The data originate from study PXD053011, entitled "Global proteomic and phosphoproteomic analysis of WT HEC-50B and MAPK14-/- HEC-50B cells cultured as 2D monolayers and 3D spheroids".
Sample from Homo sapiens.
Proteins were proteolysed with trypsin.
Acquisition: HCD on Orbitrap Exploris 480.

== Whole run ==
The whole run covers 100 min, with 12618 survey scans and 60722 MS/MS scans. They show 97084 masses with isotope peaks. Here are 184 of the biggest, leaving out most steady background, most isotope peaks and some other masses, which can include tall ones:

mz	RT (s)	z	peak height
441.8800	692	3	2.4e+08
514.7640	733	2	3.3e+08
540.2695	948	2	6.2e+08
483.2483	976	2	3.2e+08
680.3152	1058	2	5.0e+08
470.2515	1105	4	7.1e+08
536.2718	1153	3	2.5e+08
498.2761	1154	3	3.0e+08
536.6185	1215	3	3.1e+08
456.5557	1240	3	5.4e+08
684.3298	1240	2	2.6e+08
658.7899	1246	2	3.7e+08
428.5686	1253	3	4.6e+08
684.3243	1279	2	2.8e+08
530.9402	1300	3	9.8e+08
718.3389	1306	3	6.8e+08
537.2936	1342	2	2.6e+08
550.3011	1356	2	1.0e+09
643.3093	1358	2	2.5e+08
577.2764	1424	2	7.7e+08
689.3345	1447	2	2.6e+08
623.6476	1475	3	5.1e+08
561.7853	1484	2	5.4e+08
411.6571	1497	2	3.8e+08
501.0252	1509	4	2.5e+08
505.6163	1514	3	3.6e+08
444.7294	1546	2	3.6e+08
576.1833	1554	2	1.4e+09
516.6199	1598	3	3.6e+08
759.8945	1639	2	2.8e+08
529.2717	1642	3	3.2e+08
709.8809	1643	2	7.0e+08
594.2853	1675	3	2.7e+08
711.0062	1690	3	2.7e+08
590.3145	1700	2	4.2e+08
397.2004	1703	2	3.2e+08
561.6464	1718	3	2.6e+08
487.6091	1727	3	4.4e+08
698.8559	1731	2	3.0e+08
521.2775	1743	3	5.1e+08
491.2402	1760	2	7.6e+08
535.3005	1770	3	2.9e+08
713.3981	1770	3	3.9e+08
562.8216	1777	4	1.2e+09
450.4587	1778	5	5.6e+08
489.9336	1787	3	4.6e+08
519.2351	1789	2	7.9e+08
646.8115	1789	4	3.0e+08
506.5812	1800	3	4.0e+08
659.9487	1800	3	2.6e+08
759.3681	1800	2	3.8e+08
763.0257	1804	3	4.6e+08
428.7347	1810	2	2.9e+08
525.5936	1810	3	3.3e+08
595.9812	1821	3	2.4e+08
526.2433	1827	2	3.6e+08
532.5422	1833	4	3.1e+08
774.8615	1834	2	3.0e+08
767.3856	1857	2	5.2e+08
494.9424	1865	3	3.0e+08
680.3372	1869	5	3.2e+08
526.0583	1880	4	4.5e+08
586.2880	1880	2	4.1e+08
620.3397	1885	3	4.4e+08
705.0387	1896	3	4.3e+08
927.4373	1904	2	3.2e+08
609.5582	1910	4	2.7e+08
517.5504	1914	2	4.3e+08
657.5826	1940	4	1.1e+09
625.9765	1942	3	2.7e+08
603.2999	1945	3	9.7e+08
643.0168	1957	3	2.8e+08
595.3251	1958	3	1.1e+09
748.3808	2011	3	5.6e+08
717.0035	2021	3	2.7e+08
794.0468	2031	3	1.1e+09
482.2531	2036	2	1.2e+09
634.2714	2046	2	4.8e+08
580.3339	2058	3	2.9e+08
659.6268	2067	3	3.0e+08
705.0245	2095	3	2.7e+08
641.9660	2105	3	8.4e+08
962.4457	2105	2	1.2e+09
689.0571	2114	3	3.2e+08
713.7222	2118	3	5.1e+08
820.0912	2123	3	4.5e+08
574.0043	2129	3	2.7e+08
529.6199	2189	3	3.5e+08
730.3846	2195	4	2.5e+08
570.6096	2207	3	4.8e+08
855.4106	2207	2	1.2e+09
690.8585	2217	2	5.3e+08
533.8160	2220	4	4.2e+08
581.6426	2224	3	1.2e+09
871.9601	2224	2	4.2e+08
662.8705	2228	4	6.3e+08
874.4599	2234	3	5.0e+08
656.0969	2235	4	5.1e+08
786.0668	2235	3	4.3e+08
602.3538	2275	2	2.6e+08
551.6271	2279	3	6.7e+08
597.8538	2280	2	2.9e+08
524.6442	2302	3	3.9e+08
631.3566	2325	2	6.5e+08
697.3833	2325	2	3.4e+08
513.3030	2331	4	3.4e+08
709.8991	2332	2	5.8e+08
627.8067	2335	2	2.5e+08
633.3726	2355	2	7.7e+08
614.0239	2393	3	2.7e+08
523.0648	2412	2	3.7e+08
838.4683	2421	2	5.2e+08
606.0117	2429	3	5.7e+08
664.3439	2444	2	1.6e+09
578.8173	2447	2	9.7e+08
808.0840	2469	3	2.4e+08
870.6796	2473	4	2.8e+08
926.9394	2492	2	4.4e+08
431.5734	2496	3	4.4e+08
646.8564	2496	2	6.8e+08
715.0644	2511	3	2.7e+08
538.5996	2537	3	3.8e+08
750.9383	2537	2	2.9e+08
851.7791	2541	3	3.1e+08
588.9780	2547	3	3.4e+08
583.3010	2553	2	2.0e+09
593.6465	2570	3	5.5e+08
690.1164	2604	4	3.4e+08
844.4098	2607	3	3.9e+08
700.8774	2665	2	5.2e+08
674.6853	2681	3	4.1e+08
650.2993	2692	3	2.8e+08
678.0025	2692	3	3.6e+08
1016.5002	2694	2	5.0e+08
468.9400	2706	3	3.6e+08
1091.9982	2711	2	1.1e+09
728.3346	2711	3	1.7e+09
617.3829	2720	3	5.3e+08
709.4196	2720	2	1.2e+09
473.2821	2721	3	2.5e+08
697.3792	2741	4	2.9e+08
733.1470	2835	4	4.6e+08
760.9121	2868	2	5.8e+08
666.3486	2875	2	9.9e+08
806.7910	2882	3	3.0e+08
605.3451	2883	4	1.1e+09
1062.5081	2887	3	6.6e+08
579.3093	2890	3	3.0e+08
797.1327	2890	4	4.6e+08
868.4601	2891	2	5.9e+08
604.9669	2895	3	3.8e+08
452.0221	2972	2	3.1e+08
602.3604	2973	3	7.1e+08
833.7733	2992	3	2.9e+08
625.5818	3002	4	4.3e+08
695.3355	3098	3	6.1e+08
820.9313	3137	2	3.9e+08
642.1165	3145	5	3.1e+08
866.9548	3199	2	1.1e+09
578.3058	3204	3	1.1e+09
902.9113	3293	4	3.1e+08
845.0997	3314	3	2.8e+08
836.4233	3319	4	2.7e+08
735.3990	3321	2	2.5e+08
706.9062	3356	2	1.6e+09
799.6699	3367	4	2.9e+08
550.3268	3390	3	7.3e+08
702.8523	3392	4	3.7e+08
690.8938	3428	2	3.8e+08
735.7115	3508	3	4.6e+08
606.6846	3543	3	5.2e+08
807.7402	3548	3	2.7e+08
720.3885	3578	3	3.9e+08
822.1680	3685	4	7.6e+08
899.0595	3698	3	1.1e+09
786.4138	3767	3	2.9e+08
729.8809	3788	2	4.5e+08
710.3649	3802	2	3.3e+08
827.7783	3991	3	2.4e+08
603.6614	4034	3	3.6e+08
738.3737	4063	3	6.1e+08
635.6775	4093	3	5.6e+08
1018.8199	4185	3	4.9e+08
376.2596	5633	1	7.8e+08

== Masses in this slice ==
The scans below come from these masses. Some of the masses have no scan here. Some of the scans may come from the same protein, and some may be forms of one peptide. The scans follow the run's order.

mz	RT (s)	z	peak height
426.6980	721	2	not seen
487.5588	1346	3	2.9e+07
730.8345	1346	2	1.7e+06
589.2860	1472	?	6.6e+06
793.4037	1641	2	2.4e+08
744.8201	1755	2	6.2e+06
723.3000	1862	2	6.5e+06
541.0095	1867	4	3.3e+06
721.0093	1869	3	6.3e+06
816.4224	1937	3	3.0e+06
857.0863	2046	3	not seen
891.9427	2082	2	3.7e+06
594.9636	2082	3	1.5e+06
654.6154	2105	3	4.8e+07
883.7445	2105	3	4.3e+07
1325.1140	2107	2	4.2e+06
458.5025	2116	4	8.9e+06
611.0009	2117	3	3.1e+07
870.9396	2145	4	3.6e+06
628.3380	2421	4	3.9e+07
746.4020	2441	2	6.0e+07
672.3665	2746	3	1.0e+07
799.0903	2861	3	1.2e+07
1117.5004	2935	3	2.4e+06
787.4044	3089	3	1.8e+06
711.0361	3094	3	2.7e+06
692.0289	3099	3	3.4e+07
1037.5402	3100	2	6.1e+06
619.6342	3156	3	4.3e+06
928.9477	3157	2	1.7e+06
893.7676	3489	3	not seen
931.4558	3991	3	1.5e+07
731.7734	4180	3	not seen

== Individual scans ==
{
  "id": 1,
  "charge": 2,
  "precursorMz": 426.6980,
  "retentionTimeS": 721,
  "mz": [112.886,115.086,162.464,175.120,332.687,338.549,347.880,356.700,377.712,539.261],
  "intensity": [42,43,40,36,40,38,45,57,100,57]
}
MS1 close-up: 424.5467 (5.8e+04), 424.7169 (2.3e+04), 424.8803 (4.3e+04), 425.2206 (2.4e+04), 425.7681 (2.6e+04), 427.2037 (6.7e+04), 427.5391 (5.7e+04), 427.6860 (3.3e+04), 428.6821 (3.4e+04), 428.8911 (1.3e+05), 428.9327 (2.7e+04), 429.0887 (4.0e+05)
Suggested sequence: no peptide assigned

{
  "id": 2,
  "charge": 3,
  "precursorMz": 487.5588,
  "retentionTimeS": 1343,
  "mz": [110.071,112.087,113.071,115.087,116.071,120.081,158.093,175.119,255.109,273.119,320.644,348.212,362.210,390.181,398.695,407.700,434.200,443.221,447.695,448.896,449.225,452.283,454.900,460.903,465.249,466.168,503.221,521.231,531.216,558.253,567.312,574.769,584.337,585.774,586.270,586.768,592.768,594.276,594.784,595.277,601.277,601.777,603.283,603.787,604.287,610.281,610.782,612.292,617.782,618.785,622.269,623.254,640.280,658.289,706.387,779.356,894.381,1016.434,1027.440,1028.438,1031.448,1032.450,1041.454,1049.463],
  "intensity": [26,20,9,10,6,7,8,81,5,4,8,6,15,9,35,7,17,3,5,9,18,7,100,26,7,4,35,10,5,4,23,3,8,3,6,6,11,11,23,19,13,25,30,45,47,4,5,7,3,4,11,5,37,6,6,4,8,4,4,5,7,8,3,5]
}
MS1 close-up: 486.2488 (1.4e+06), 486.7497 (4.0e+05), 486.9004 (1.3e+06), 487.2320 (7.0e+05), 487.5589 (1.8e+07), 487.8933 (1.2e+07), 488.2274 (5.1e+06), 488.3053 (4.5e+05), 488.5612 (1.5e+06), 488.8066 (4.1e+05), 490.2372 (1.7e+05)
Suggested sequence: [TMTpro]-FDRHS[Phospho]GSDR (confidence 99%)
Assigned peaks: imm. H = 110.071 | imm. R-NH3 = 112.087 | imm. F = 120.081 | y1-NH3 = 158.093 | y1 = 175.119 | y2-NH3 = 273.119 | y6-H3PO4++ = 320.644 | b3++ = 362.210 | y7-H3PO4++ = 398.695 | y4 = 434.200 | b1 = 452.283 | p-H3PO4+++ = 454.900 | b5-H3PO4++ = 465.249 | y5-H3PO4 = 503.221 | b2 = 567.312 | b7++ = 586.270 | b7++ 13C = 586.768 | b8-H3PO4++ = 594.784 | y6-H3PO4 = 640.280 | b3-NH3 = 706.387

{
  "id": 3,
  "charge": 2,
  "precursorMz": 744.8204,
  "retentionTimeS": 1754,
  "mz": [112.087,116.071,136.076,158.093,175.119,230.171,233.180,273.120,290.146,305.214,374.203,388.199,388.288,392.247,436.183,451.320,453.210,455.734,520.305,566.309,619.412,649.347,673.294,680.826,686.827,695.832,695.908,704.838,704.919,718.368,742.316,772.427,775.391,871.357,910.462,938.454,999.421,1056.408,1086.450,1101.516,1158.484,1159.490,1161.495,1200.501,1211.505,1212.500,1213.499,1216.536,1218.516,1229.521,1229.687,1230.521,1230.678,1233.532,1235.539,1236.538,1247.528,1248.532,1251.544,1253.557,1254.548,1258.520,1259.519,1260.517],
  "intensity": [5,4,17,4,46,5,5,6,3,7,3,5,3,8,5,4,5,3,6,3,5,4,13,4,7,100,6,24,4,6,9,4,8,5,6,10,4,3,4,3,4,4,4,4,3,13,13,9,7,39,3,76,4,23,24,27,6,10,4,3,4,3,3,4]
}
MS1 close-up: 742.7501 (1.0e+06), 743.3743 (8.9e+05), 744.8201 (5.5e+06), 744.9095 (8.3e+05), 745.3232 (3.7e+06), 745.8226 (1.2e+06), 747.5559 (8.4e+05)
Suggested sequence: [TMTpro]-SQES[Phospho]GYYDR (confidence 99%)
Assigned peaks: imm. R-NH3 = 112.087 | imm. Y = 136.076 | y1-NH3 = 158.093 | y1 = 175.119 | y2-NH3 = 273.120 | y2 = 290.146 | intact tag = 305.214 | b1 = 392.247 | y3-NH3 = 436.183 | y3 = 453.210 | b2 = 520.305 | b3 = 649.347 | y5 = 673.294 | p-H3PO4++ = 695.832 | b4-H3PO4 = 718.368 | y6-H3PO4 = 742.316 | b5-H3PO4 = 775.391 | y7-H3PO4 = 871.357 | b6-H3PO4 = 938.454 | y8-H3PO4 = 999.421 | b7-H3PO4 = 1101.516 | b8-H3PO4 = 1216.536

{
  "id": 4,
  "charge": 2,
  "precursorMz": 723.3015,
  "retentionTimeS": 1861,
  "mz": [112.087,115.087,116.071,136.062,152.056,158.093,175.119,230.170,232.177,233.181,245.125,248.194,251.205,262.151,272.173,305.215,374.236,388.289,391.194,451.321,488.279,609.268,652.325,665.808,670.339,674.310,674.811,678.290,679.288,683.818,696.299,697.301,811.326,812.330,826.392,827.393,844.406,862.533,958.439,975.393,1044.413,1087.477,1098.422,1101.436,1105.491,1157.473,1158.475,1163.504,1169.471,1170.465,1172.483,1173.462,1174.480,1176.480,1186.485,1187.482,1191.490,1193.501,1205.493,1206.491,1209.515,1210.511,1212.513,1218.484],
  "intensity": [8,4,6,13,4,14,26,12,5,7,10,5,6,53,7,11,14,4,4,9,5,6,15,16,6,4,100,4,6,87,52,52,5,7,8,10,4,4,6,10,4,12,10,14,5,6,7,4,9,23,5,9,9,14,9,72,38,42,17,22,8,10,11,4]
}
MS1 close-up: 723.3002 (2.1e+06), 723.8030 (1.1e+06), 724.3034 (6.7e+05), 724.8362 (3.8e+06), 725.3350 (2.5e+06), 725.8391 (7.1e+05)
Suggested sequence: [TMTpro]-S[Phospho]YDSSMESR (confidence 99%)
Assigned peaks: imm. R-NH3 = 112.087 | y1-NH3 = 158.093 | y1 = 175.119 | y2-NH3 = 245.125 | y2 = 262.151 | intact tag = 305.215 | y3 = 391.194 | y5 = 609.268 | b3-H3PO4 = 652.325 | p-H3PO4++ = 674.310 | y6-H2O = 678.290 | y6 = 696.299 | y7 = 811.326 | b5-H3PO4 = 826.392

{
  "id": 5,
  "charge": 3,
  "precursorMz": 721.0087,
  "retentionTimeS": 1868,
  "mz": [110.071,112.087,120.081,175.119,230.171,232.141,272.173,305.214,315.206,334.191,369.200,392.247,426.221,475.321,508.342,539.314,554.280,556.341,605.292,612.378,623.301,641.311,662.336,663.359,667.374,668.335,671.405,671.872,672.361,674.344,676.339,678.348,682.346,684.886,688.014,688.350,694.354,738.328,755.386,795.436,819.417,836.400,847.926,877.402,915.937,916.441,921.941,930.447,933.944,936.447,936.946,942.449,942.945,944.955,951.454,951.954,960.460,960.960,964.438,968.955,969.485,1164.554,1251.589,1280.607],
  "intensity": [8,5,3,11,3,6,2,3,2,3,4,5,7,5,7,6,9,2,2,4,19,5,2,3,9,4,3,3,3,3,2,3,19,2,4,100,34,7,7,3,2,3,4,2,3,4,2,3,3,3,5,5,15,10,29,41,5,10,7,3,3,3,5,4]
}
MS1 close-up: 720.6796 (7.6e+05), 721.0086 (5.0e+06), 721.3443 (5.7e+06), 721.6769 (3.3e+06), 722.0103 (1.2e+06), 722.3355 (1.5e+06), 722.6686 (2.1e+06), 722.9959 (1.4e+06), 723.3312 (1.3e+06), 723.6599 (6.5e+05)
Suggested sequence: [TMTpro]-SFQQSSLSRDS[Phospho]QGHGR (confidence 90%) / [TMTpro]-SFQQSSLS[Phospho]RDSQGHGR (confidence 5%)
Assigned peaks for the leading candidate: imm. H = 110.071 | imm. R-NH3 = 112.087 | imm. F = 120.081 | y1 = 175.119 | y2 = 232.141 | intact tag = 305.214 | y3 = 369.200 | b1 = 392.247 | y4 = 426.221 | b2 = 539.314 | y5 = 554.280 | y6-H3PO4 = 623.301 | b9++ = 663.359 | b3 = 667.374 | p-H3PO4+++ = 688.350 | y7-H3PO4 = 738.328 | b11-H3PO4++ = 755.386 | b4 = 795.436 | b12-H3PO4++ = 819.417 | y15-H3PO4++ = 836.400 | b13-H3PO4++ = 847.926

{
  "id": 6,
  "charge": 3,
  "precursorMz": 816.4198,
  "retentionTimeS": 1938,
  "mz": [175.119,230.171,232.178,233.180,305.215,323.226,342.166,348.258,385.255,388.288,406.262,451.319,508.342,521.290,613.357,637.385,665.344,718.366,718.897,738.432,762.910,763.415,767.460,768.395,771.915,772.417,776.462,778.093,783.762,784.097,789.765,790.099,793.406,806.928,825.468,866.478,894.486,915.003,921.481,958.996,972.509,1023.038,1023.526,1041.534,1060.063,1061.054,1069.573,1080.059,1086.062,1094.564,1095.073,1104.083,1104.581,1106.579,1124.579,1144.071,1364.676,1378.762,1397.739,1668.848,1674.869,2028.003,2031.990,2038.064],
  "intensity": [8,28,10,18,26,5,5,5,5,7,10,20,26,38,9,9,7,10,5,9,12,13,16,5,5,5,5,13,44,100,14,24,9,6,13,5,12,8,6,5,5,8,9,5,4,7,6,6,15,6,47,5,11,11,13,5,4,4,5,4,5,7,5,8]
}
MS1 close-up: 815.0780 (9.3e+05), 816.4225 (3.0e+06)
Suggested sequence: [TMTpro]-TDGSQK[TMTpro]TES[Phospho]STEGK[TMTpro] (confidence 75%) / [TMTpro]-TDGSQK[TMTpro]T[Phospho]ESSTEGK[TMTpro] (confidence 20%)
Assigned peaks for the leading candidate: intact tag = 305.215 | b1 = 406.262 | y1 = 451.319 | y2 = 508.342 | b2 = 521.290 | b6++ = 613.357 | y3 = 637.385 | b4 = 665.344 | y4 = 738.432 | b9-H3PO4++ = 762.910 | b9-H3PO4++ 13C = 763.415 | p-H3PO4+++ = 783.762 | p-H3PO4+++ 13C = 784.097 | b5 = 793.406 | y5 = 825.468 | y6-H3PO4 = 894.486 | y12-H3PO4++ = 915.003 | b12-H3PO4++ = 921.481 | y13-H3PO4++ = 972.509 | y7-H3PO4 = 1023.526 | y8-H3PO4 = 1124.579

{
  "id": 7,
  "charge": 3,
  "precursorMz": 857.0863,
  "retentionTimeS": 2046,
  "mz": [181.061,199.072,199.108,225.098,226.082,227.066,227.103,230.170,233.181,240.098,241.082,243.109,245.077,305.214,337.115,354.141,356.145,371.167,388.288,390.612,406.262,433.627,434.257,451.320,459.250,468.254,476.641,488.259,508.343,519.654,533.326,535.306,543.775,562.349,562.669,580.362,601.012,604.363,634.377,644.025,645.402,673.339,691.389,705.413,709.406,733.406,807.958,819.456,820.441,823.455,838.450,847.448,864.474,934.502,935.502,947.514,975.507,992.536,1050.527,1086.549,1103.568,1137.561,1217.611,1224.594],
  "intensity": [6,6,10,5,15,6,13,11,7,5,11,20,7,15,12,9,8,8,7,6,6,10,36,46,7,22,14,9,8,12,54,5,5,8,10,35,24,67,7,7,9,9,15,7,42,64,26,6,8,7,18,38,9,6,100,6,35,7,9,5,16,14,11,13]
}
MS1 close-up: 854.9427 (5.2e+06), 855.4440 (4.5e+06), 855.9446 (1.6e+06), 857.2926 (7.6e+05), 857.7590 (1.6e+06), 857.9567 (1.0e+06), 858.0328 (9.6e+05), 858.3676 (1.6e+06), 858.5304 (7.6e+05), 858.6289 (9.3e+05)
Suggested sequence: [TMTpro]-EVAENQQNQSSDPEEEK[TMTpro] (confidence 99%)
Assigned peaks: int. PE-CO = 199.108 | int. PE = 227.103 | int. NQ = 243.109 | intact tag = 305.214 | int. PEE = 356.145 | int. NQQ = 371.167 | a1 = 406.262 | b1 = 434.257 | y1 = 451.320 | y5-H2O++ = 459.250 | y5++ = 468.254 | b2 = 533.326 | y2-H2O = 562.349 | y2 = 580.362 | b3 = 604.363 | y3-H2O = 691.389 | a4 = 705.413 | y3 = 709.406 | b4 = 733.406 | a5 = 819.456 | y4-H2O = 820.441 | y4 = 838.450 | b5 = 847.448 | y5 = 935.502 | a6 = 947.514 | b6 = 975.507 | y6 = 1050.527 | b7-NH3 = 1086.549 | b7 = 1103.568 | y7 = 1137.561 | b8 = 1217.611 | y8 = 1224.594

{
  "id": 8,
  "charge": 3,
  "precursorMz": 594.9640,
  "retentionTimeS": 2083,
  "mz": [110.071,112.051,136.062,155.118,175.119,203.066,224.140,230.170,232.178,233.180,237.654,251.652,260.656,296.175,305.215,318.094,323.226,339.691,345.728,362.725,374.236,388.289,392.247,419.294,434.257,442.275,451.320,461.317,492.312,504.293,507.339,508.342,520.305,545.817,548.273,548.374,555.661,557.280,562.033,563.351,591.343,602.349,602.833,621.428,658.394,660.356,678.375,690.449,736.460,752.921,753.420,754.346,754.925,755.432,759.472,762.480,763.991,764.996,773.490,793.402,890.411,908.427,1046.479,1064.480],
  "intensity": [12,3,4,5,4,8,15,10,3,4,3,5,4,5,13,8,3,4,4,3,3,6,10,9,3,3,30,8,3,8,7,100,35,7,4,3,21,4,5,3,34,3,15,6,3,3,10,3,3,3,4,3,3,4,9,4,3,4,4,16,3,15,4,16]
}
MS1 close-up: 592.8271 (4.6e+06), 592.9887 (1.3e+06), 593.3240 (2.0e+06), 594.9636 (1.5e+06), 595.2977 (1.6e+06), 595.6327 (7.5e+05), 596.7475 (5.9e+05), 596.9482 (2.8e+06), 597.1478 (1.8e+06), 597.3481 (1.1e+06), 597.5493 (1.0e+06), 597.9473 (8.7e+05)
Suggested sequence: [TMTpro]-SQASDDSS[Phospho]LGK[TMTpro] (confidence 85%) / [TMTpro]-SQASDDS[Phospho]SLGK[TMTpro] (confidence 10%)
Assigned peaks for the leading candidate: int. SD = 203.066 | intact tag = 305.215 | int. SDD = 318.094 | y4-H3PO4++ = 345.728 | b1 = 392.247 | y1 = 451.320 | a2 = 492.312 | y2 = 508.342 | b2 = 520.305 | a3 = 563.351 | b3 = 591.343 | y3 = 621.428 | b4 = 678.375 | y4-H3PO4 = 690.449 | b5 = 793.402 | b6-H2O = 890.411 | b6 = 908.427 | b8-H3PO4 = 1064.480

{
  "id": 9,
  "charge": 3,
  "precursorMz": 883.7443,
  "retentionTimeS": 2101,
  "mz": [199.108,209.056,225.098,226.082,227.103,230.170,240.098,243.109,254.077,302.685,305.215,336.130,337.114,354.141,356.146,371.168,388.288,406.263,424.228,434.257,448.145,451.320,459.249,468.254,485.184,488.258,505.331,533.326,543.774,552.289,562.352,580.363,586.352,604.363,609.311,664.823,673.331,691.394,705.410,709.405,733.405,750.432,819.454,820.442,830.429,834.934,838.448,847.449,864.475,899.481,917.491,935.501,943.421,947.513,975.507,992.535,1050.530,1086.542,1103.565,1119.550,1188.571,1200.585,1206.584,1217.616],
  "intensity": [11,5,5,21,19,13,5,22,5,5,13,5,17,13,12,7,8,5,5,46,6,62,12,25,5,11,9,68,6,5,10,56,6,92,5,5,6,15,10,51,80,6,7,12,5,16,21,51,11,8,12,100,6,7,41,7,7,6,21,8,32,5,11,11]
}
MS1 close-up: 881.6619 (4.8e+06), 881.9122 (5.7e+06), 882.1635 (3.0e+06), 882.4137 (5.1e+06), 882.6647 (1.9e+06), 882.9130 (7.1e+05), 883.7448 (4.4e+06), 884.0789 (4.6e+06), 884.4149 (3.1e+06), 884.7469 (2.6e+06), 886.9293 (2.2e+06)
Compared with scan 7, the neutral mass is about 79.97 Da heavier. The peaks in common include that scan's b8, y1, y2, y3, y4, y5, y5++ and y6.
Suggested sequence: [TMTpro]-EVAENQQNQSS[Phospho]DPEEEK[TMTpro] (confidence 75%) / [TMTpro]-EVAENQQNQS[Phospho]SDPEEEK[TMTpro] (confidence 25%)
Assigned peaks for the leading candidate: int. PE-CO = 199.108 | int. PE = 227.103 | int. NQ = 243.109 | intact tag = 305.215 | int. PEE = 356.146 | int. NQQ = 371.168 | a1 = 406.263 | b1 = 434.257 | y1 = 451.320 | y5-H2O++ = 459.249 | y5++ = 468.254 | int. PEEE = 485.184 | a2 = 505.331 | b2 = 533.326 | y2-H2O = 562.352 | y2 = 580.363 | b3-H2O = 586.352 | b3 = 604.363 | y3-H2O = 691.394 | a4 = 705.410 | y3 = 709.405 | b4 = 733.405 | a5 = 819.454 | y4-H2O = 820.442 | b5-NH3 = 830.429 | y4 = 838.448 | b5 = 847.449 | y5-H2O = 917.491 | y5 = 935.501 | a6 = 947.513 | b6 = 975.507 | y6 = 1050.530 | b7-NH3 = 1086.542 | b7 = 1103.565 | y7-H3PO4 = 1119.550 | b8-NH3 = 1200.585 | y8-H3PO4 = 1206.584 | b8 = 1217.616

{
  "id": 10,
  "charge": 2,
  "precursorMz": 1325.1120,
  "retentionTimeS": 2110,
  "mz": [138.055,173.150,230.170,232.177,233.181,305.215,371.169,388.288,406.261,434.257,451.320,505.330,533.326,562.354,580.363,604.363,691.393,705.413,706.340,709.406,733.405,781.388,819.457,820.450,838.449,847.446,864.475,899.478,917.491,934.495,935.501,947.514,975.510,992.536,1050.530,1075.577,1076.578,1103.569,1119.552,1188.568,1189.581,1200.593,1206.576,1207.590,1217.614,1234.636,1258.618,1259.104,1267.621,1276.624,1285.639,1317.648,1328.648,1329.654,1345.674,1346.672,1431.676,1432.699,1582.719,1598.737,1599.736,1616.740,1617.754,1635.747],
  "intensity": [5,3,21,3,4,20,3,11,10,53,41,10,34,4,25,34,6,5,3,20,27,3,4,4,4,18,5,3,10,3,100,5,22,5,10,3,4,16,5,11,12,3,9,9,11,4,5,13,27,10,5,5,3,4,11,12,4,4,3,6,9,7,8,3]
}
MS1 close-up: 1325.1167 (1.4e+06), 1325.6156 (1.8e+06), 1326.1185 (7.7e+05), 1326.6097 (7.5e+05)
Relative to scan 7, the neutral mass is about 79.97 Da heavier. Shared peaks include that scan's b7, b8, y1, y2, y3, y4, y5 and y6.
Suggested sequence: [TMTpro]-EVAENQQNQSS[Phospho]DPEEEK[TMTpro] (confidence 98%)
Assigned peaks: intact tag = 305.215 | int. NQQ = 371.169 | a1 = 406.261 | b1 = 434.257 | y1 = 451.320 | a2 = 505.330 | b2 = 533.326 | y2-H2O = 562.354 | y2 = 580.363 | b3 = 604.363 | y3-H2O = 691.393 | a4 = 705.413 | y3 = 709.406 | b4 = 733.405 | a5 = 819.457 | y4 = 838.449 | b5 = 847.446 | y5-H2O = 917.491 | y5 = 935.501 | a6 = 947.514 | b6 = 975.510 | y6 = 1050.530 | a7 = 1075.577 | a7 13C = 1076.578 | b7 = 1103.569 | y7-H3PO4 = 1119.552 | b8-NH3 = 1200.593 | y8-H3PO4 = 1206.576 | y8-H3PO4 13C = 1207.590 | b8 = 1217.614 | b9-NH3 = 1328.648 | b9-NH3 13C = 1329.654 | b9 = 1345.674 | b9 13C = 1346.672 | b10 = 1432.699 | b12-H3PO4 = 1616.740 | b12-H3PO4 13C = 1617.754

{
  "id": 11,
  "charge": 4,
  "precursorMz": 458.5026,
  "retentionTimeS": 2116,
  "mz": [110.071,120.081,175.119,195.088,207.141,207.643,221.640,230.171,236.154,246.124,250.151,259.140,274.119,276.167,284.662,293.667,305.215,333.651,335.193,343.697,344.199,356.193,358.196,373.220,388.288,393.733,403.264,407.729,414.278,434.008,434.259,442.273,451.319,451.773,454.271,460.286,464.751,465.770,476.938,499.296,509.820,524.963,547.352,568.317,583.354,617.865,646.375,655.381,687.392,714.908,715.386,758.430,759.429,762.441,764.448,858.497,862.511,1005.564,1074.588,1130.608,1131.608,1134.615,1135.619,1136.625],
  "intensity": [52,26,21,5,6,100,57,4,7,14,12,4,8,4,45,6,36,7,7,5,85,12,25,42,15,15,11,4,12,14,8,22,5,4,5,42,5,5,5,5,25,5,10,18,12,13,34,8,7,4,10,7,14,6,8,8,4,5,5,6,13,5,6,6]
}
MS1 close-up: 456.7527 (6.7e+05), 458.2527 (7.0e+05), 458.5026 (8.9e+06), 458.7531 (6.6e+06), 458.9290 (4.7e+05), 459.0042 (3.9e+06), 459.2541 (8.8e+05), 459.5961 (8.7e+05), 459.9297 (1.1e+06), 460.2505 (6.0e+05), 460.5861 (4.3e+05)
Suggested sequence: [TMTpro]-HGS[Phospho]FVNK[TMTpro]PTR (confidence 99%)
Assigned peaks: imm. H = 110.071 | imm. F = 120.081 | y1 = 175.119 | b1++ = 221.640 | b2++ = 250.151 | y2-NH3 = 259.140 | y2 = 276.167 | b3-H3PO4++ = 284.662 | intact tag = 305.215 | b3++ = 333.651 | y3-NH3 = 356.193 | b4-H3PO4++ = 358.196 | y3 = 373.220 | y4++ = 403.264 | b5-H3PO4++ = 407.729 | a1 = 414.278 | p-H3PO4++++ = 434.008 | p-H3PO4++++ 13C = 434.259 | b1 = 442.273 | y5-NH3++ = 451.773 | y5++ = 460.286 | b6-H3PO4++ = 464.751 | b2 = 499.296 | y6++ = 509.820 | int. NK[TMTpro] = 547.352 | b3-H3PO4 = 568.317 | y7++ = 583.354 | y8-H3PO4++ = 617.865 | y9-H3PO4++ = 646.375 | b4-H3PO4 = 715.386

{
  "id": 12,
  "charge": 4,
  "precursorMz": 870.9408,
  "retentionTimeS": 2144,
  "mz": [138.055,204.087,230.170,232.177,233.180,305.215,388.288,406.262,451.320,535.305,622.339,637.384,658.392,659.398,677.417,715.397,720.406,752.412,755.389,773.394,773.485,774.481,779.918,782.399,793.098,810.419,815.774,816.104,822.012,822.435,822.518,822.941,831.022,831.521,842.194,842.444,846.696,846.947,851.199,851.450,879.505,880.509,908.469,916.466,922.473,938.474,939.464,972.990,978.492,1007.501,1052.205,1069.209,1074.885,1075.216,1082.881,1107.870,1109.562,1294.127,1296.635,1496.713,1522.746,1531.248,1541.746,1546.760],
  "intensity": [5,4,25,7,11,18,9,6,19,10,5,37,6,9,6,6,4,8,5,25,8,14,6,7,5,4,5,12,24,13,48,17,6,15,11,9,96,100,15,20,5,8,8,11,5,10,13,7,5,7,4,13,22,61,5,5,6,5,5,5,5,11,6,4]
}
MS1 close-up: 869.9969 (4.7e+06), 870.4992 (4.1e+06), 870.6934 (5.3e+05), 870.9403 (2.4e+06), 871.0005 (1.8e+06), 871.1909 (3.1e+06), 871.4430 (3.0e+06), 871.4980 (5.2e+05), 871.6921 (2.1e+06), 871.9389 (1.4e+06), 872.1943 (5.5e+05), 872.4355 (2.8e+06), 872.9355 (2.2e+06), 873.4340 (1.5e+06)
Suggested sequence: [TMTpro]-TESSTEGK[TMTpro]EQEEK[TMTpro]S[Phospho]GEDGEK[TMTpro] (confidence 90%)
Assigned peaks: intact tag = 305.215 | b1 = 406.262 | y1 = 451.320 | b2 = 535.305 | b3 = 622.339 | y3 = 637.384 | y8-H3PO4++ = 720.406 | y4 = 752.412 | b5 = 810.419 | y6 = 938.474 | b6 = 939.464 | y7-H3PO4 = 1007.501

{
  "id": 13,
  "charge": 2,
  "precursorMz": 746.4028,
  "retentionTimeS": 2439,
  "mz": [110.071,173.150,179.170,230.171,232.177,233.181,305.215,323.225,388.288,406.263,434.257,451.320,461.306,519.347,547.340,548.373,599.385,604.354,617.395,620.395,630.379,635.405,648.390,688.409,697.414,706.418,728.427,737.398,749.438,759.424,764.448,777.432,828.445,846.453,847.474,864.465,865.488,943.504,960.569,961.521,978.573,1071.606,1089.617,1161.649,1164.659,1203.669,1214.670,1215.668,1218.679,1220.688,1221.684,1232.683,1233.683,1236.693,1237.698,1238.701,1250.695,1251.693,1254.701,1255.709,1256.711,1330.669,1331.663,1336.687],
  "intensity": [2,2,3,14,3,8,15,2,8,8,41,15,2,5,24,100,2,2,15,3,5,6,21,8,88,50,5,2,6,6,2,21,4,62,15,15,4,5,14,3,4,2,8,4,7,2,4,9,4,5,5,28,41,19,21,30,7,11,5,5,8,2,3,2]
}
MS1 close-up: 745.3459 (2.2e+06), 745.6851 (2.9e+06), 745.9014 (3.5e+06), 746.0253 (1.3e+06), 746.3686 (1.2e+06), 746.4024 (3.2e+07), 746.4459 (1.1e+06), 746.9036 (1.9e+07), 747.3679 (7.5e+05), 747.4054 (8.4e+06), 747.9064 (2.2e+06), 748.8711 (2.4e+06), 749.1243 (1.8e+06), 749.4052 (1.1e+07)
Suggested sequence: [TMTpro]-ELTES[Phospho]PK[TMTpro] (confidence 99%)
Assigned peaks: intact tag = 305.215 | a1 = 406.263 | b1 = 434.257 | y1 = 451.320 | a2 = 519.347 | b2 = 547.340 | y2 = 548.373 | y3-H3PO4 = 617.395 | a3 = 620.395 | b3-H2O = 630.379 | b3 = 648.390 | p-H3PO4++ = 697.414 | p-H2O++ = 737.398 | a4 = 749.438 | b4-H2O = 759.424 | b4 = 777.432 | b5-H3PO4 = 846.453 | b6-H3PO4 = 943.504 | y6-H3PO4 = 960.569

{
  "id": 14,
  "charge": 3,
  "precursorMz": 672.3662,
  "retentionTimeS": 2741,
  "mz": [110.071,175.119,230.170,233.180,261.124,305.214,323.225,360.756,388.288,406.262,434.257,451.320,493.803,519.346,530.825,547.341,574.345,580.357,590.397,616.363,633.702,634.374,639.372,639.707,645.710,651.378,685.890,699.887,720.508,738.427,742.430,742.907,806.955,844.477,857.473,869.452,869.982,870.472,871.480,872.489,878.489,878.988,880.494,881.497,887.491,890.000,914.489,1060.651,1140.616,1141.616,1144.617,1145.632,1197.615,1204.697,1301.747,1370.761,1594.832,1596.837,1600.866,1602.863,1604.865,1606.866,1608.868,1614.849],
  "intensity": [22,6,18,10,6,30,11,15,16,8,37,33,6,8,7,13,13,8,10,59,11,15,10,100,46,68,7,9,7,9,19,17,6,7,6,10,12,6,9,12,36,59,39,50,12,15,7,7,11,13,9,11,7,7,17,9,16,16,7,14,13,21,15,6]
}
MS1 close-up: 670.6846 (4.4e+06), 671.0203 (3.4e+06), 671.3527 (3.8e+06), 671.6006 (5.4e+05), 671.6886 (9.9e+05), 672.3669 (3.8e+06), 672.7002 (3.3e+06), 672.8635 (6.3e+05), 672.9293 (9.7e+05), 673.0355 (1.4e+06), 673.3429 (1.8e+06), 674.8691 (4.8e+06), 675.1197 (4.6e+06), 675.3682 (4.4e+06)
Suggested sequence: [TMTpro]-EIS[Phospho]PGSGPGEIRK[TMTpro] (confidence 99%)
Assigned peaks: intact tag = 305.214 | y3++ = 360.756 | a1 = 406.262 | b1 = 434.257 | y1 = 451.320 | y6-NH3++ = 493.803 | a2 = 519.346 | y7++ = 530.825 | b2 = 547.341 | y8++ = 574.345 | y2-NH3 = 590.397 | b3-H3PO4 = 616.363 | p-H3PO4+++ = 639.707 | y10++ = 651.378 | y11-H3PO4++ = 685.890 | y3 = 720.508 | y12-H3PO4++ = 742.430 | b6-H3PO4 = 857.473 | b7-H3PO4 = 914.489 | y7 = 1060.651 | b10-H3PO4 = 1197.615 | y9 = 1204.697 | y10 = 1301.747 | y11-H3PO4 = 1370.761

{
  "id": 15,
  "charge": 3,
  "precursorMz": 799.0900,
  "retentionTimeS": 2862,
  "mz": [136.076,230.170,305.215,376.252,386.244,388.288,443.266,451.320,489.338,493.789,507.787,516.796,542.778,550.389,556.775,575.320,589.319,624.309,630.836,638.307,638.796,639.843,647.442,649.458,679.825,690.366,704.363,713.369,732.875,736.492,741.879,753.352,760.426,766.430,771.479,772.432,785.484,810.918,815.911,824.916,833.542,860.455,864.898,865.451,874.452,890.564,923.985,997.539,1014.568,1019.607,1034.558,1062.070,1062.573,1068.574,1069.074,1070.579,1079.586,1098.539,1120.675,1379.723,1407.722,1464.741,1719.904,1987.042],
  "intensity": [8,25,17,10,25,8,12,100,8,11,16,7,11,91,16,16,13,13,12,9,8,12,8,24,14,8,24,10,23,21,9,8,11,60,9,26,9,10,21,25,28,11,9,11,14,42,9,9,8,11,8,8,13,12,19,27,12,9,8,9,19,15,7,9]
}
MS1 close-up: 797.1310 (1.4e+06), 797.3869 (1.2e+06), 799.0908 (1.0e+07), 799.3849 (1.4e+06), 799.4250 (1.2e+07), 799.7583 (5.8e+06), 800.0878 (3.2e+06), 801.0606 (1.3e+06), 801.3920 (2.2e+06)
Suggested sequence: [TMTpro]-AIRGS[Phospho]NEYTEGPSVVK[TMTpro] (confidence 99%)
Assigned peaks: imm. Y = 136.076 | intact tag = 305.215 | b1 = 376.252 | b5-H3PO4++ = 386.244 | b6-H3PO4++ = 443.266 | y1 = 451.320 | b2 = 489.338 | b7-H3PO4++ = 507.787 | y2 = 550.389 | b7++ = 556.775 | b8-H3PO4++ = 589.319 | b8++ = 638.307 | b9-H3PO4++ = 639.843 | y3 = 649.458 | b9-H2O++ = 679.825 | b10-H3PO4++ = 704.363 | b11-H3PO4++ = 732.875 | y4 = 736.492 | b10++ = 753.352 | p-H3PO4+++ = 766.430 | b5-H3PO4 = 771.479 | b13-H3PO4++ = 824.916 | y5 = 833.542 | b13-H2O++ = 864.898 | b14-H3PO4++ = 874.452 | y6 = 890.564 | b15-H3PO4++ = 923.985 | b7-H3PO4 = 1014.568 | y7 = 1019.607 | b10-H3PO4 = 1407.722 | b11-H3PO4 = 1464.741

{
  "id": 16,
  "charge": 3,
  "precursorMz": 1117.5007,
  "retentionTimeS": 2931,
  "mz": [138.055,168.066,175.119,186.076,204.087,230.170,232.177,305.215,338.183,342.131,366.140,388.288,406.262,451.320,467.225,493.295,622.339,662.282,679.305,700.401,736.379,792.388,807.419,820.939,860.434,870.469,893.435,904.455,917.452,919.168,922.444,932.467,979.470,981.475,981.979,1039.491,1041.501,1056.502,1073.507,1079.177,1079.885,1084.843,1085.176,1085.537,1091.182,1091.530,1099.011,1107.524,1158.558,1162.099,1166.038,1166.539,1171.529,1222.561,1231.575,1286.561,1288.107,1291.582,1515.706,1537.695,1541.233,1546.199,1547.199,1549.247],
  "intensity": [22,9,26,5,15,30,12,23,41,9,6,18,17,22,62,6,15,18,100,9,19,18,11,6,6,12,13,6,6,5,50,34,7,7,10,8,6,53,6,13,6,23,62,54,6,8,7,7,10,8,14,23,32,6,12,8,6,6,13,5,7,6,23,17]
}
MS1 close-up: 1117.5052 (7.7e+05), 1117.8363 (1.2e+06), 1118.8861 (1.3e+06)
Suggested sequence: [TMTpro]-TSENADGQS[Phospho]DENK[TMTpro]DDYTIPDEYR (confidence 99%)
Assigned peaks: y1 = 175.119 | intact tag = 305.215 | y2 = 338.183 | int. PDE = 342.131 | b1 = 406.262 | y3 = 467.225 | b2 = 493.295 | b3 = 622.339 | y5-NH3 = 662.282 | y5 = 679.305 | b4 = 736.379 | y6 = 792.388 | b5 = 807.419 | y7 = 893.435 | b6 = 922.444 | b7 = 979.470 | y13++ = 981.475 | y13++ 13C = 981.979 | b14-H3PO4++ = 1041.501 | y8 = 1056.502 | y15-H3PO4++ = 1073.507 | p-H3PO4+++ = 1084.843 | p-H3PO4+++ 13C = 1085.176 | b15-H3PO4++ = 1099.011 | b8 = 1107.524 | y17-H3PO4++ = 1166.038 | y17-H3PO4++ 13C = 1166.539 | y9 = 1171.529 | y10 = 1286.561 | b10-H3PO4 = 1291.582

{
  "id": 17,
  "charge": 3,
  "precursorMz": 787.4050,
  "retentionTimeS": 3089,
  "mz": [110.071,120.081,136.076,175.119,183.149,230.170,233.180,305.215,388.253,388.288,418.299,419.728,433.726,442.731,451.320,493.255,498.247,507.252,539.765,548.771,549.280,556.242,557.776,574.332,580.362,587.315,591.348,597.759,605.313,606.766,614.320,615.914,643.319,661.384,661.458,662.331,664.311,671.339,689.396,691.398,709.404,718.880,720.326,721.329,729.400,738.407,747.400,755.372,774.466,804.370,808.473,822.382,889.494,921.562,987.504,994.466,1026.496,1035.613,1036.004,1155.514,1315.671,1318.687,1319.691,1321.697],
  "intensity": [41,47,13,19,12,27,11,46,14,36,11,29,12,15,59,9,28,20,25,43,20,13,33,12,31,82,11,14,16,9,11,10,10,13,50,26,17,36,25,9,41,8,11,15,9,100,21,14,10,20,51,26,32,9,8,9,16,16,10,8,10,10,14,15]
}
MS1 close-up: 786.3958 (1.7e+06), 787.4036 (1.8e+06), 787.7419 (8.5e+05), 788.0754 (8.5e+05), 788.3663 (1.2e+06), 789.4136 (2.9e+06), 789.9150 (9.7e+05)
Suggested sequence: [TMTpro]-TQGSS[Phospho]HETLNIVEEK[TMTpro] (confidence 45%) / [TMTpro]-TQGS[Phospho]SHETLNIVEEK[TMTpro] (confidence 30%) / [TMTpro]-T[Phospho]QGSSHETLNIVEEK[TMTpro] (confidence 20%)
Assigned peaks for the leading candidate: imm. H = 110.071 | intact tag = 305.215 | b6-H3PO4++ = 442.731 | y1 = 451.320 | b7-H3PO4++ = 507.252 | b7++ = 556.242 | b8-H3PO4++ = 557.776 | y2 = 580.362 | b3 = 591.348 | b8-H2O++ = 597.759 | b8++ = 606.766 | b9-H3PO4++ = 614.320 | b10-H3PO4++ = 671.339 | y3-H2O = 691.398 | y3 = 709.404 | b10++ = 720.326 | b5-H3PO4 = 747.400 | y4 = 808.473 | y5 = 921.562 | y6 = 1035.613

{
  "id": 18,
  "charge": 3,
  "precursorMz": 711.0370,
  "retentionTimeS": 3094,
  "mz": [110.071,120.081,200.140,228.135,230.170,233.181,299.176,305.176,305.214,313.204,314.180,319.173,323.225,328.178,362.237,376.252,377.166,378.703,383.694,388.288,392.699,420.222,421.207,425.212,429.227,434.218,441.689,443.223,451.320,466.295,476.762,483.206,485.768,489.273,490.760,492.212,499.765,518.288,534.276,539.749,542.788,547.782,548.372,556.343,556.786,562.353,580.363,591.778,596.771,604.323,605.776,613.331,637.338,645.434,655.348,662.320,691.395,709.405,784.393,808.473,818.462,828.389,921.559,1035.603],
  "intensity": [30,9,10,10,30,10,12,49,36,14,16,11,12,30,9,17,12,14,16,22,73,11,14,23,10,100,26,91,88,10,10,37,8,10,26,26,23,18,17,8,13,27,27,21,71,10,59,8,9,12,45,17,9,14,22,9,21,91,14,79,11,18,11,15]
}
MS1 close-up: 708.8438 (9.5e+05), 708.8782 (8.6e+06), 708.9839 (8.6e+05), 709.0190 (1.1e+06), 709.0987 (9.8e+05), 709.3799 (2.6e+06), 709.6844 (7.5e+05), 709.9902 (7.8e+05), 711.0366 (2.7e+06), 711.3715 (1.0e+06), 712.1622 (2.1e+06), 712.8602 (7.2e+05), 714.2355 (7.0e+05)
Suggested sequence: [TMTpro]-GSS[Phospho]HETLNIVEEK[TMTpro] (confidence 60%) / [TMTpro]-GS[Phospho]SHETLNIVEEK[TMTpro] (confidence 40%)
Assigned peaks for the leading candidate: imm. H = 110.071 | int. LN-CO = 200.140 | int. LN = 228.135 | intact tag = 305.214 | b4-H3PO4++ = 328.178 | b1 = 362.237 | b4++ = 377.166 | b5-H3PO4++ = 392.699 | b5++ = 441.689 | b6-H3PO4++ = 443.223 | y1 = 451.320 | b6-H2O++ = 483.206 | b6++ = 492.212 | b7-H3PO4++ = 499.765 | b3-H3PO4 = 518.288 | b7-H2O++ = 539.749 | b8-H3PO4++ = 556.786 | y2-H2O = 562.353 | y2 = 580.363 | b8-H2O++ = 596.771 | b8++ = 605.776 | b9-H3PO4++ = 613.331 | b4-H3PO4 = 655.348 | b9++ = 662.320 | y3-H2O = 691.395 | y3 = 709.405 | b5-H3PO4 = 784.393 | y4 = 808.473 | y5 = 921.559 | y6 = 1035.603

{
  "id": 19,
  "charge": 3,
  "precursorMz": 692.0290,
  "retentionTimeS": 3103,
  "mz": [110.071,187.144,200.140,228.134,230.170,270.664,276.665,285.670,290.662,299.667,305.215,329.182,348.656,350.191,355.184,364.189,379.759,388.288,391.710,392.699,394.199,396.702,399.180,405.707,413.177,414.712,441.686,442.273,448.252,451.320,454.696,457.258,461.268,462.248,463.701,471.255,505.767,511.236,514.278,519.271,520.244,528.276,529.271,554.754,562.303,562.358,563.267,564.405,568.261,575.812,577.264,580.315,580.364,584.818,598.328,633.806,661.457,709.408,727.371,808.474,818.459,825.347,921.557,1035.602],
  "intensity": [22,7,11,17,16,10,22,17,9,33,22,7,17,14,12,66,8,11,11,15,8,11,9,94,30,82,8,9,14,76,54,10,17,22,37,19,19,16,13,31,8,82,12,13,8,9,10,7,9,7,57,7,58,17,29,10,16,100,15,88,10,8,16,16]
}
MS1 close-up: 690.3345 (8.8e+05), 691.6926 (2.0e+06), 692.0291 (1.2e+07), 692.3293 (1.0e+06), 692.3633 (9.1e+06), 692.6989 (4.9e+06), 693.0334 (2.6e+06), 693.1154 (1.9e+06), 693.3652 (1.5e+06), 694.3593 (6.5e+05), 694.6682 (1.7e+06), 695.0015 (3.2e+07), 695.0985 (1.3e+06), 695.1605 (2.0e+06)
Suggested sequence: [TMTpro]-S[Phospho]SHETLNIVEEK[TMTpro] (confidence 85%) / [TMTpro]-SS[Phospho]HETLNIVEEK[TMTpro] (confidence 15%)
Assigned peaks for the leading candidate: imm. H = 110.071 | int. LN-CO = 200.140 | int. LN = 228.134 | b3-H3PO4++ = 299.667 | intact tag = 305.215 | int. TLN = 329.182 | b3++ = 348.656 | b4-H3PO4++ = 364.189 | b4++ = 413.177 | b5-H3PO4++ = 414.712 | y1 = 451.320 | b5-H2O++ = 454.696 | b2-H3PO4 = 461.268 | b5++ = 463.701 | b6-H3PO4++ = 471.255 | b6-H2O++ = 511.236 | b6++ = 520.244 | b7-H3PO4++ = 528.276 | b7-H2O++ = 568.261 | b7++ = 577.264 | y2 = 580.364 | b8-H3PO4++ = 584.818 | b3-H3PO4 = 598.328 | b8++ = 633.806 | y3 = 709.408 | b4-H3PO4 = 727.371 | y4 = 808.474 | b4 = 825.347 | y5 = 921.557 | y6 = 1035.602

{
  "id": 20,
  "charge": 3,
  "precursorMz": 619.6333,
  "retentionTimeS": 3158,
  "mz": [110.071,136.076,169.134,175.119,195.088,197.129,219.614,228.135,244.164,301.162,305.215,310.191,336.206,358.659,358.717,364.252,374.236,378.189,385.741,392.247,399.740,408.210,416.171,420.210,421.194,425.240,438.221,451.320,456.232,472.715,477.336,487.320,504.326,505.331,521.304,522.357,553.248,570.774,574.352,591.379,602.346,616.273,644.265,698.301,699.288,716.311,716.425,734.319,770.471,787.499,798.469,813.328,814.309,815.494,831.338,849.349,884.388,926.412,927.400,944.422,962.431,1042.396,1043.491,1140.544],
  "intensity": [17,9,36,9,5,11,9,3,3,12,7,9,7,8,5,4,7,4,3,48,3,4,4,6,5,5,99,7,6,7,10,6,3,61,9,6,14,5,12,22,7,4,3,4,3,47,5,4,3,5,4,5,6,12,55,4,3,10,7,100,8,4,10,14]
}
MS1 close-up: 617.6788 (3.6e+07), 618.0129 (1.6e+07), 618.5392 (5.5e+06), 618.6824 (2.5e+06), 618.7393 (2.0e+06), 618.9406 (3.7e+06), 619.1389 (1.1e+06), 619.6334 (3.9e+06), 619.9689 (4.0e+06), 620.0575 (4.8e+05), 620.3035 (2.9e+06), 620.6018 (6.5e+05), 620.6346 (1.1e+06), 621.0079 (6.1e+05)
Suggested sequence: [TMTpro]-SLNPVLDYDHGS[Phospho]R (confidence 99%)
Assigned peaks: imm. H = 110.071 | imm. Y = 136.076 | int. PV-CO = 169.134 | y1 = 175.119 | int. HG = 195.088 | int. PV = 197.129 | y4-H3PO4++ = 219.614 | int. LN = 228.135 | y3-H3PO4 = 301.162 | intact tag = 305.215 | y6-H3PO4++ = 358.659 | a1 = 364.252 | b1 = 392.247 | y7-H3PO4++ = 416.171 | int. PVLD = 425.240 | y4-H3PO4 = 438.221 | y8-H3PO4++ = 472.715 | a2 = 477.336 | b2-H2O = 487.320 | b2 = 505.331 | y5-H3PO4 = 553.248 | y10-H3PO4++ = 570.774 | a3 = 591.379 | b3-NH3 = 602.346 | y6-H3PO4 = 716.311 | b4 = 716.425 | a5 = 787.499 | b5-NH3 = 798.469 | b5 = 815.494 | y7-H3PO4 = 831.338 | y8-H3PO4 = 944.422 | y8 = 1042.396 | y9-H3PO4 = 1043.491 | y10-H3PO4 = 1140.544

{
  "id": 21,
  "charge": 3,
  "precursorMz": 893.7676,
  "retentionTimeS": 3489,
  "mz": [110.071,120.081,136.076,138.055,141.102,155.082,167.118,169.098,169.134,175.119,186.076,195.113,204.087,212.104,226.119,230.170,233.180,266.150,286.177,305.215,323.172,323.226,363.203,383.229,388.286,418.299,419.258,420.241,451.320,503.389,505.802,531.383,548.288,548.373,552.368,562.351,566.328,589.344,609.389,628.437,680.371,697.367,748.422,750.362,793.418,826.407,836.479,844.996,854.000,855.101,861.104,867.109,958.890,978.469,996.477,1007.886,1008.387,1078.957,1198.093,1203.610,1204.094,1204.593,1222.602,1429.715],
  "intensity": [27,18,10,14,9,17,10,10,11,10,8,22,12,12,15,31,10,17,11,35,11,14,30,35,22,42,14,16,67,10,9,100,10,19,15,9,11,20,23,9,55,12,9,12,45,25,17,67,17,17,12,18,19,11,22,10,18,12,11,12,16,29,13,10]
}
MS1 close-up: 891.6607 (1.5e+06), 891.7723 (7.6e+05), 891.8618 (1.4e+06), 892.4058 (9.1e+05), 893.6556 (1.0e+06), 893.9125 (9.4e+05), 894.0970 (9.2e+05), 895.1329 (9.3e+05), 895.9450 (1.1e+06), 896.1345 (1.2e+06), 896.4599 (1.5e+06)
Suggested sequence: [TMTpro]-NFMEST[Phospho]PEPRPNEWEK[TMTpro] (confidence 60%) / [TMTpro]-NFMES[Phospho]TPEPRPNEWEK[TMTpro] (confidence 30%)
Assigned peaks for the leading candidate: imm. F = 120.081 | intact tag = 305.215 | b1 = 419.258 | y1 = 451.320 | y2-H2O = 562.351 | b2 = 566.328 | y8++ = 680.371 | b3 = 697.367 | y10++ = 793.418 | b4 = 826.407 | p-H3PO4+++ = 861.104 | b6-H3PO4 = 996.477

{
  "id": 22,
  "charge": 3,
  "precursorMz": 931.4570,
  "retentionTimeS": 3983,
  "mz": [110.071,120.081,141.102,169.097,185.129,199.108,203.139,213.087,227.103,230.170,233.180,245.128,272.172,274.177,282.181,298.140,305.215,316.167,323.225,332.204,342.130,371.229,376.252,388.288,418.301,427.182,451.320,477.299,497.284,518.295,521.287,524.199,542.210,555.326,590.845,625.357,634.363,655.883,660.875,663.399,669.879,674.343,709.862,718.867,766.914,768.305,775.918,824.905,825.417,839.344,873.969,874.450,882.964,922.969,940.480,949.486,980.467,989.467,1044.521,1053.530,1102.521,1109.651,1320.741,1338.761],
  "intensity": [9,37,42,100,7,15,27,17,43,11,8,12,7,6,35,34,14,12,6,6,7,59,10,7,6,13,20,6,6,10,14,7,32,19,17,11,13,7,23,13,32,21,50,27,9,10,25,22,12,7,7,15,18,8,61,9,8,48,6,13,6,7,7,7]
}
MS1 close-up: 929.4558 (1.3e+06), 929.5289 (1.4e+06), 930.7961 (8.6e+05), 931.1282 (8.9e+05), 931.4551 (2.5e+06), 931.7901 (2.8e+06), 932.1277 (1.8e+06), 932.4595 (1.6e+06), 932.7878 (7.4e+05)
Suggested sequence: [TMTpro]-TDK[TMTpro]SS[Phospho]ASAPDVDDPEAFPALA (confidence 60%) / [TMTpro]-TDK[TMTpro]S[Phospho]SASAPDVDDPEAFPALA (confidence 35%)
Assigned peaks for the leading candidate: imm. F = 120.081 | int. AP-CO = 141.102 | int. AP = 169.097 | y2-H2O = 185.129 | int. PE-CO = 199.108 | y2 = 203.139 | int. PD = 213.087 | int. PE = 227.103 | int. FP = 245.128 | y3 = 274.177 | int. PAL = 282.181 | int. PEA = 298.140 | intact tag = 305.215 | int. AFP = 316.167 | int. DPE = 342.130 | y4 = 371.229 | int. PDVD = 427.182 | b3++ = 477.299 | y5 = 518.295 | b2 = 521.287 | int. PDVDD = 542.210 | b5-H3PO4++ = 555.326 | b6-H3PO4++ = 590.845 | b7-H3PO4++ = 634.363 | b8-H3PO4++ = 669.879 | b7-H2O++ = 674.343 | b8-H2O++ = 709.862 | b8++ = 718.867 | b10-H3PO4++ = 775.918 | b10++ = 824.905 | b11++ = 874.450 | b12-H3PO4++ = 882.964 | b13-H3PO4++ = 940.480 | b13-H2O++ = 980.467 | b13++ = 989.467 | b15-H3PO4++ = 1053.530 | b15++ = 1102.521 | b5-H3PO4 = 1109.651 | b8-H3PO4 = 1338.761

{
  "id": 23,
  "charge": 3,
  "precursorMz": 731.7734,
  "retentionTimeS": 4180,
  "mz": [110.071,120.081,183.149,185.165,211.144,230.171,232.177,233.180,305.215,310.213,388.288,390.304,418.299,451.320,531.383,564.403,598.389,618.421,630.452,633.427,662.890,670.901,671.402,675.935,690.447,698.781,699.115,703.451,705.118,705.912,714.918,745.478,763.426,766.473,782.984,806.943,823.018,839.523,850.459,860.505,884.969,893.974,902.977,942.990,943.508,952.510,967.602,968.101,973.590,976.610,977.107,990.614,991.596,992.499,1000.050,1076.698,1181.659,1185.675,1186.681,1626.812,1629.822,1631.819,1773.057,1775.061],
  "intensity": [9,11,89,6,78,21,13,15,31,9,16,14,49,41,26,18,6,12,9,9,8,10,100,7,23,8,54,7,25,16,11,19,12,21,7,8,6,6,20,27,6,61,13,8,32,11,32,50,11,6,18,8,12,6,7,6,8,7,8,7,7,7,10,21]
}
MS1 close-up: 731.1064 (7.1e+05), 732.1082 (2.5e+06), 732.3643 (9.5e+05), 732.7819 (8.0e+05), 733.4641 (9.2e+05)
Suggested sequence: [TMTpro]-LIVDDLK[TMTpro]GS[Phospho]LK[TMTpro] (confidence 99%)
Assigned peaks: intact tag = 305.215 | a1 = 390.304 | b1 = 418.299 | y1 = 451.320 | b2 = 531.383 | y2 = 564.403 | y6-H3PO4++ = 618.421 | b3 = 630.452 | y3-H3PO4 = 633.427 | y7-H3PO4++ = 675.935 | y4-H3PO4 = 690.447 | p-H3PO4+++ = 699.115 | b7++ = 703.451 | b4 = 745.478 | b9-H3PO4++ = 766.473 | y9-H3PO4++ = 782.984 | b9-NH3++ = 806.943 | b10-H3PO4++ = 823.018 | y10-H3PO4++ = 839.523 | b5 = 860.505 | b6 = 973.590

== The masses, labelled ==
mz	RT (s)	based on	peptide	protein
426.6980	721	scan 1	unassigned	-
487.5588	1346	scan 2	[TMTpro]-FDRHS[Phospho]GSDR	SERBP1
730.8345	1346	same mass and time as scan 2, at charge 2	[TMTpro]-FDRHS[Phospho]GSDR	SERBP1
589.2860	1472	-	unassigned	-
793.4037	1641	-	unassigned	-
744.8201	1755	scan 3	[TMTpro]-SQES[Phospho]GYYDR	MATR3
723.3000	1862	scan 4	[TMTpro]-S[Phospho]YDSSMESR	CWC22
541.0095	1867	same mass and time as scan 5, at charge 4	[TMTpro]-SFQQSSLSRDS[Phospho]QGHGR (site uncertain)	MATR3
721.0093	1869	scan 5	[TMTpro]-SFQQSSLSRDS[Phospho]QGHGR (site uncertain)	MATR3
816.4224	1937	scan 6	[TMTpro]-TDGSQK[TMTpro]TES[Phospho]STEGK[TMTpro] (site uncertain)	MATR3
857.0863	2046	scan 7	[TMTpro]-EVAENQQNQSSDPEEEK[TMTpro]	EPB41L2
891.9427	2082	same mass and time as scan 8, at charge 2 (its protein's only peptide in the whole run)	[TMTpro]-SQASDDSS[Phospho]LGK[TMTpro] (site uncertain)	DEPDC5 (rests on one peptide)
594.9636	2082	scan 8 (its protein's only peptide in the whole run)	[TMTpro]-SQASDDSS[Phospho]LGK[TMTpro] (site uncertain)	DEPDC5 (rests on one peptide)
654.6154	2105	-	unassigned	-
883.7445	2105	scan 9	[TMTpro]-EVAENQQNQSS[Phospho]DPEEEK[TMTpro] (site uncertain)	EPB41L2
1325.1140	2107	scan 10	[TMTpro]-EVAENQQNQSS[Phospho]DPEEEK[TMTpro]	EPB41L2
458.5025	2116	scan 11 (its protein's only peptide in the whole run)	[TMTpro]-HGS[Phospho]FVNK[TMTpro]PTR	SHC1 (rests on one peptide)
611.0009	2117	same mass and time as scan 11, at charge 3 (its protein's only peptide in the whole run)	[TMTpro]-HGS[Phospho]FVNK[TMTpro]PTR	SHC1 (rests on one peptide)
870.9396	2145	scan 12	[TMTpro]-TESSTEGK[TMTpro]EQEEK[TMTpro]S[Phospho]GEDGEK[TMTpro]	MATR3
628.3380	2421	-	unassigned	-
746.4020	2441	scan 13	[TMTpro]-ELTES[Phospho]PK[TMTpro]	SERBP1
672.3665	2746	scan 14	[TMTpro]-EIS[Phospho]PGSGPGEIRK[TMTpro]	EPB41L2
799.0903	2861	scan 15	[TMTpro]-AIRGS[Phospho]NEYTEGPSVVK[TMTpro]	SPRY1
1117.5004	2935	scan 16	[TMTpro]-TSENADGQS[Phospho]DENK[TMTpro]DDYTIPDEYR	MATR3
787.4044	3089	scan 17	[TMTpro]-TQGSS[Phospho]HETLNIVEEK[TMTpro] (site uncertain)	EPB41L2
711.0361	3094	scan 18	[TMTpro]-GSS[Phospho]HETLNIVEEK[TMTpro] (site uncertain)	EPB41L2
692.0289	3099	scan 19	[TMTpro]-S[Phospho]SHETLNIVEEK[TMTpro] (site uncertain)	EPB41L2
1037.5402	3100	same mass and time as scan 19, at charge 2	[TMTpro]-S[Phospho]SHETLNIVEEK[TMTpro] (site uncertain)	EPB41L2
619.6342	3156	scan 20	[TMTpro]-SLNPVLDYDHGS[Phospho]R	MATR3
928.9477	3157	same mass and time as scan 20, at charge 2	[TMTpro]-SLNPVLDYDHGS[Phospho]R	MATR3
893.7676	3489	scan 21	[TMTpro]-NFMEST[Phospho]PEPRPNEWEK[TMTpro] (site uncertain)	EPB41L2
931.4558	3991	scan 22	[TMTpro]-TDK[TMTpro]SS[Phospho]ASAPDVDDPEAFPALA (site uncertain)	SERBP1
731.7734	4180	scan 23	[TMTpro]-LIVDDLK[TMTpro]GS[Phospho]LK[TMTpro]	SPRY1

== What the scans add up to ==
- Scans 2, 13 and 22: 3 peptides of SERPINE1 mRNA-binding protein 1 (SERBP1, Q8NC51). These scans cover residues 193-201, 230-236 and 388-408 of its 408 residues.
- Scans 3, 5, 6, 12, 16 and 20: 6 peptides of Matrin-3 (MATR3, P43243). These scans cover residues 4-19, 195-216, 612-637 and 758-780 of its 847 residues.
- Scans 7, 9, 10, 14, 17, 18, 19 and 21: 6 peptides of Band 4.1-like protein 2 (EPB41L2, O43491). These scans cover residues 29-45, 654-669, 679-693 and 713-725 of its 1005 residues.
- Scans 15 and 23: 2 peptides of Protein sprouty homolog 1 (SPRY1, O43609). These scans cover residues 46-61 and 161-171 of its 319 residues.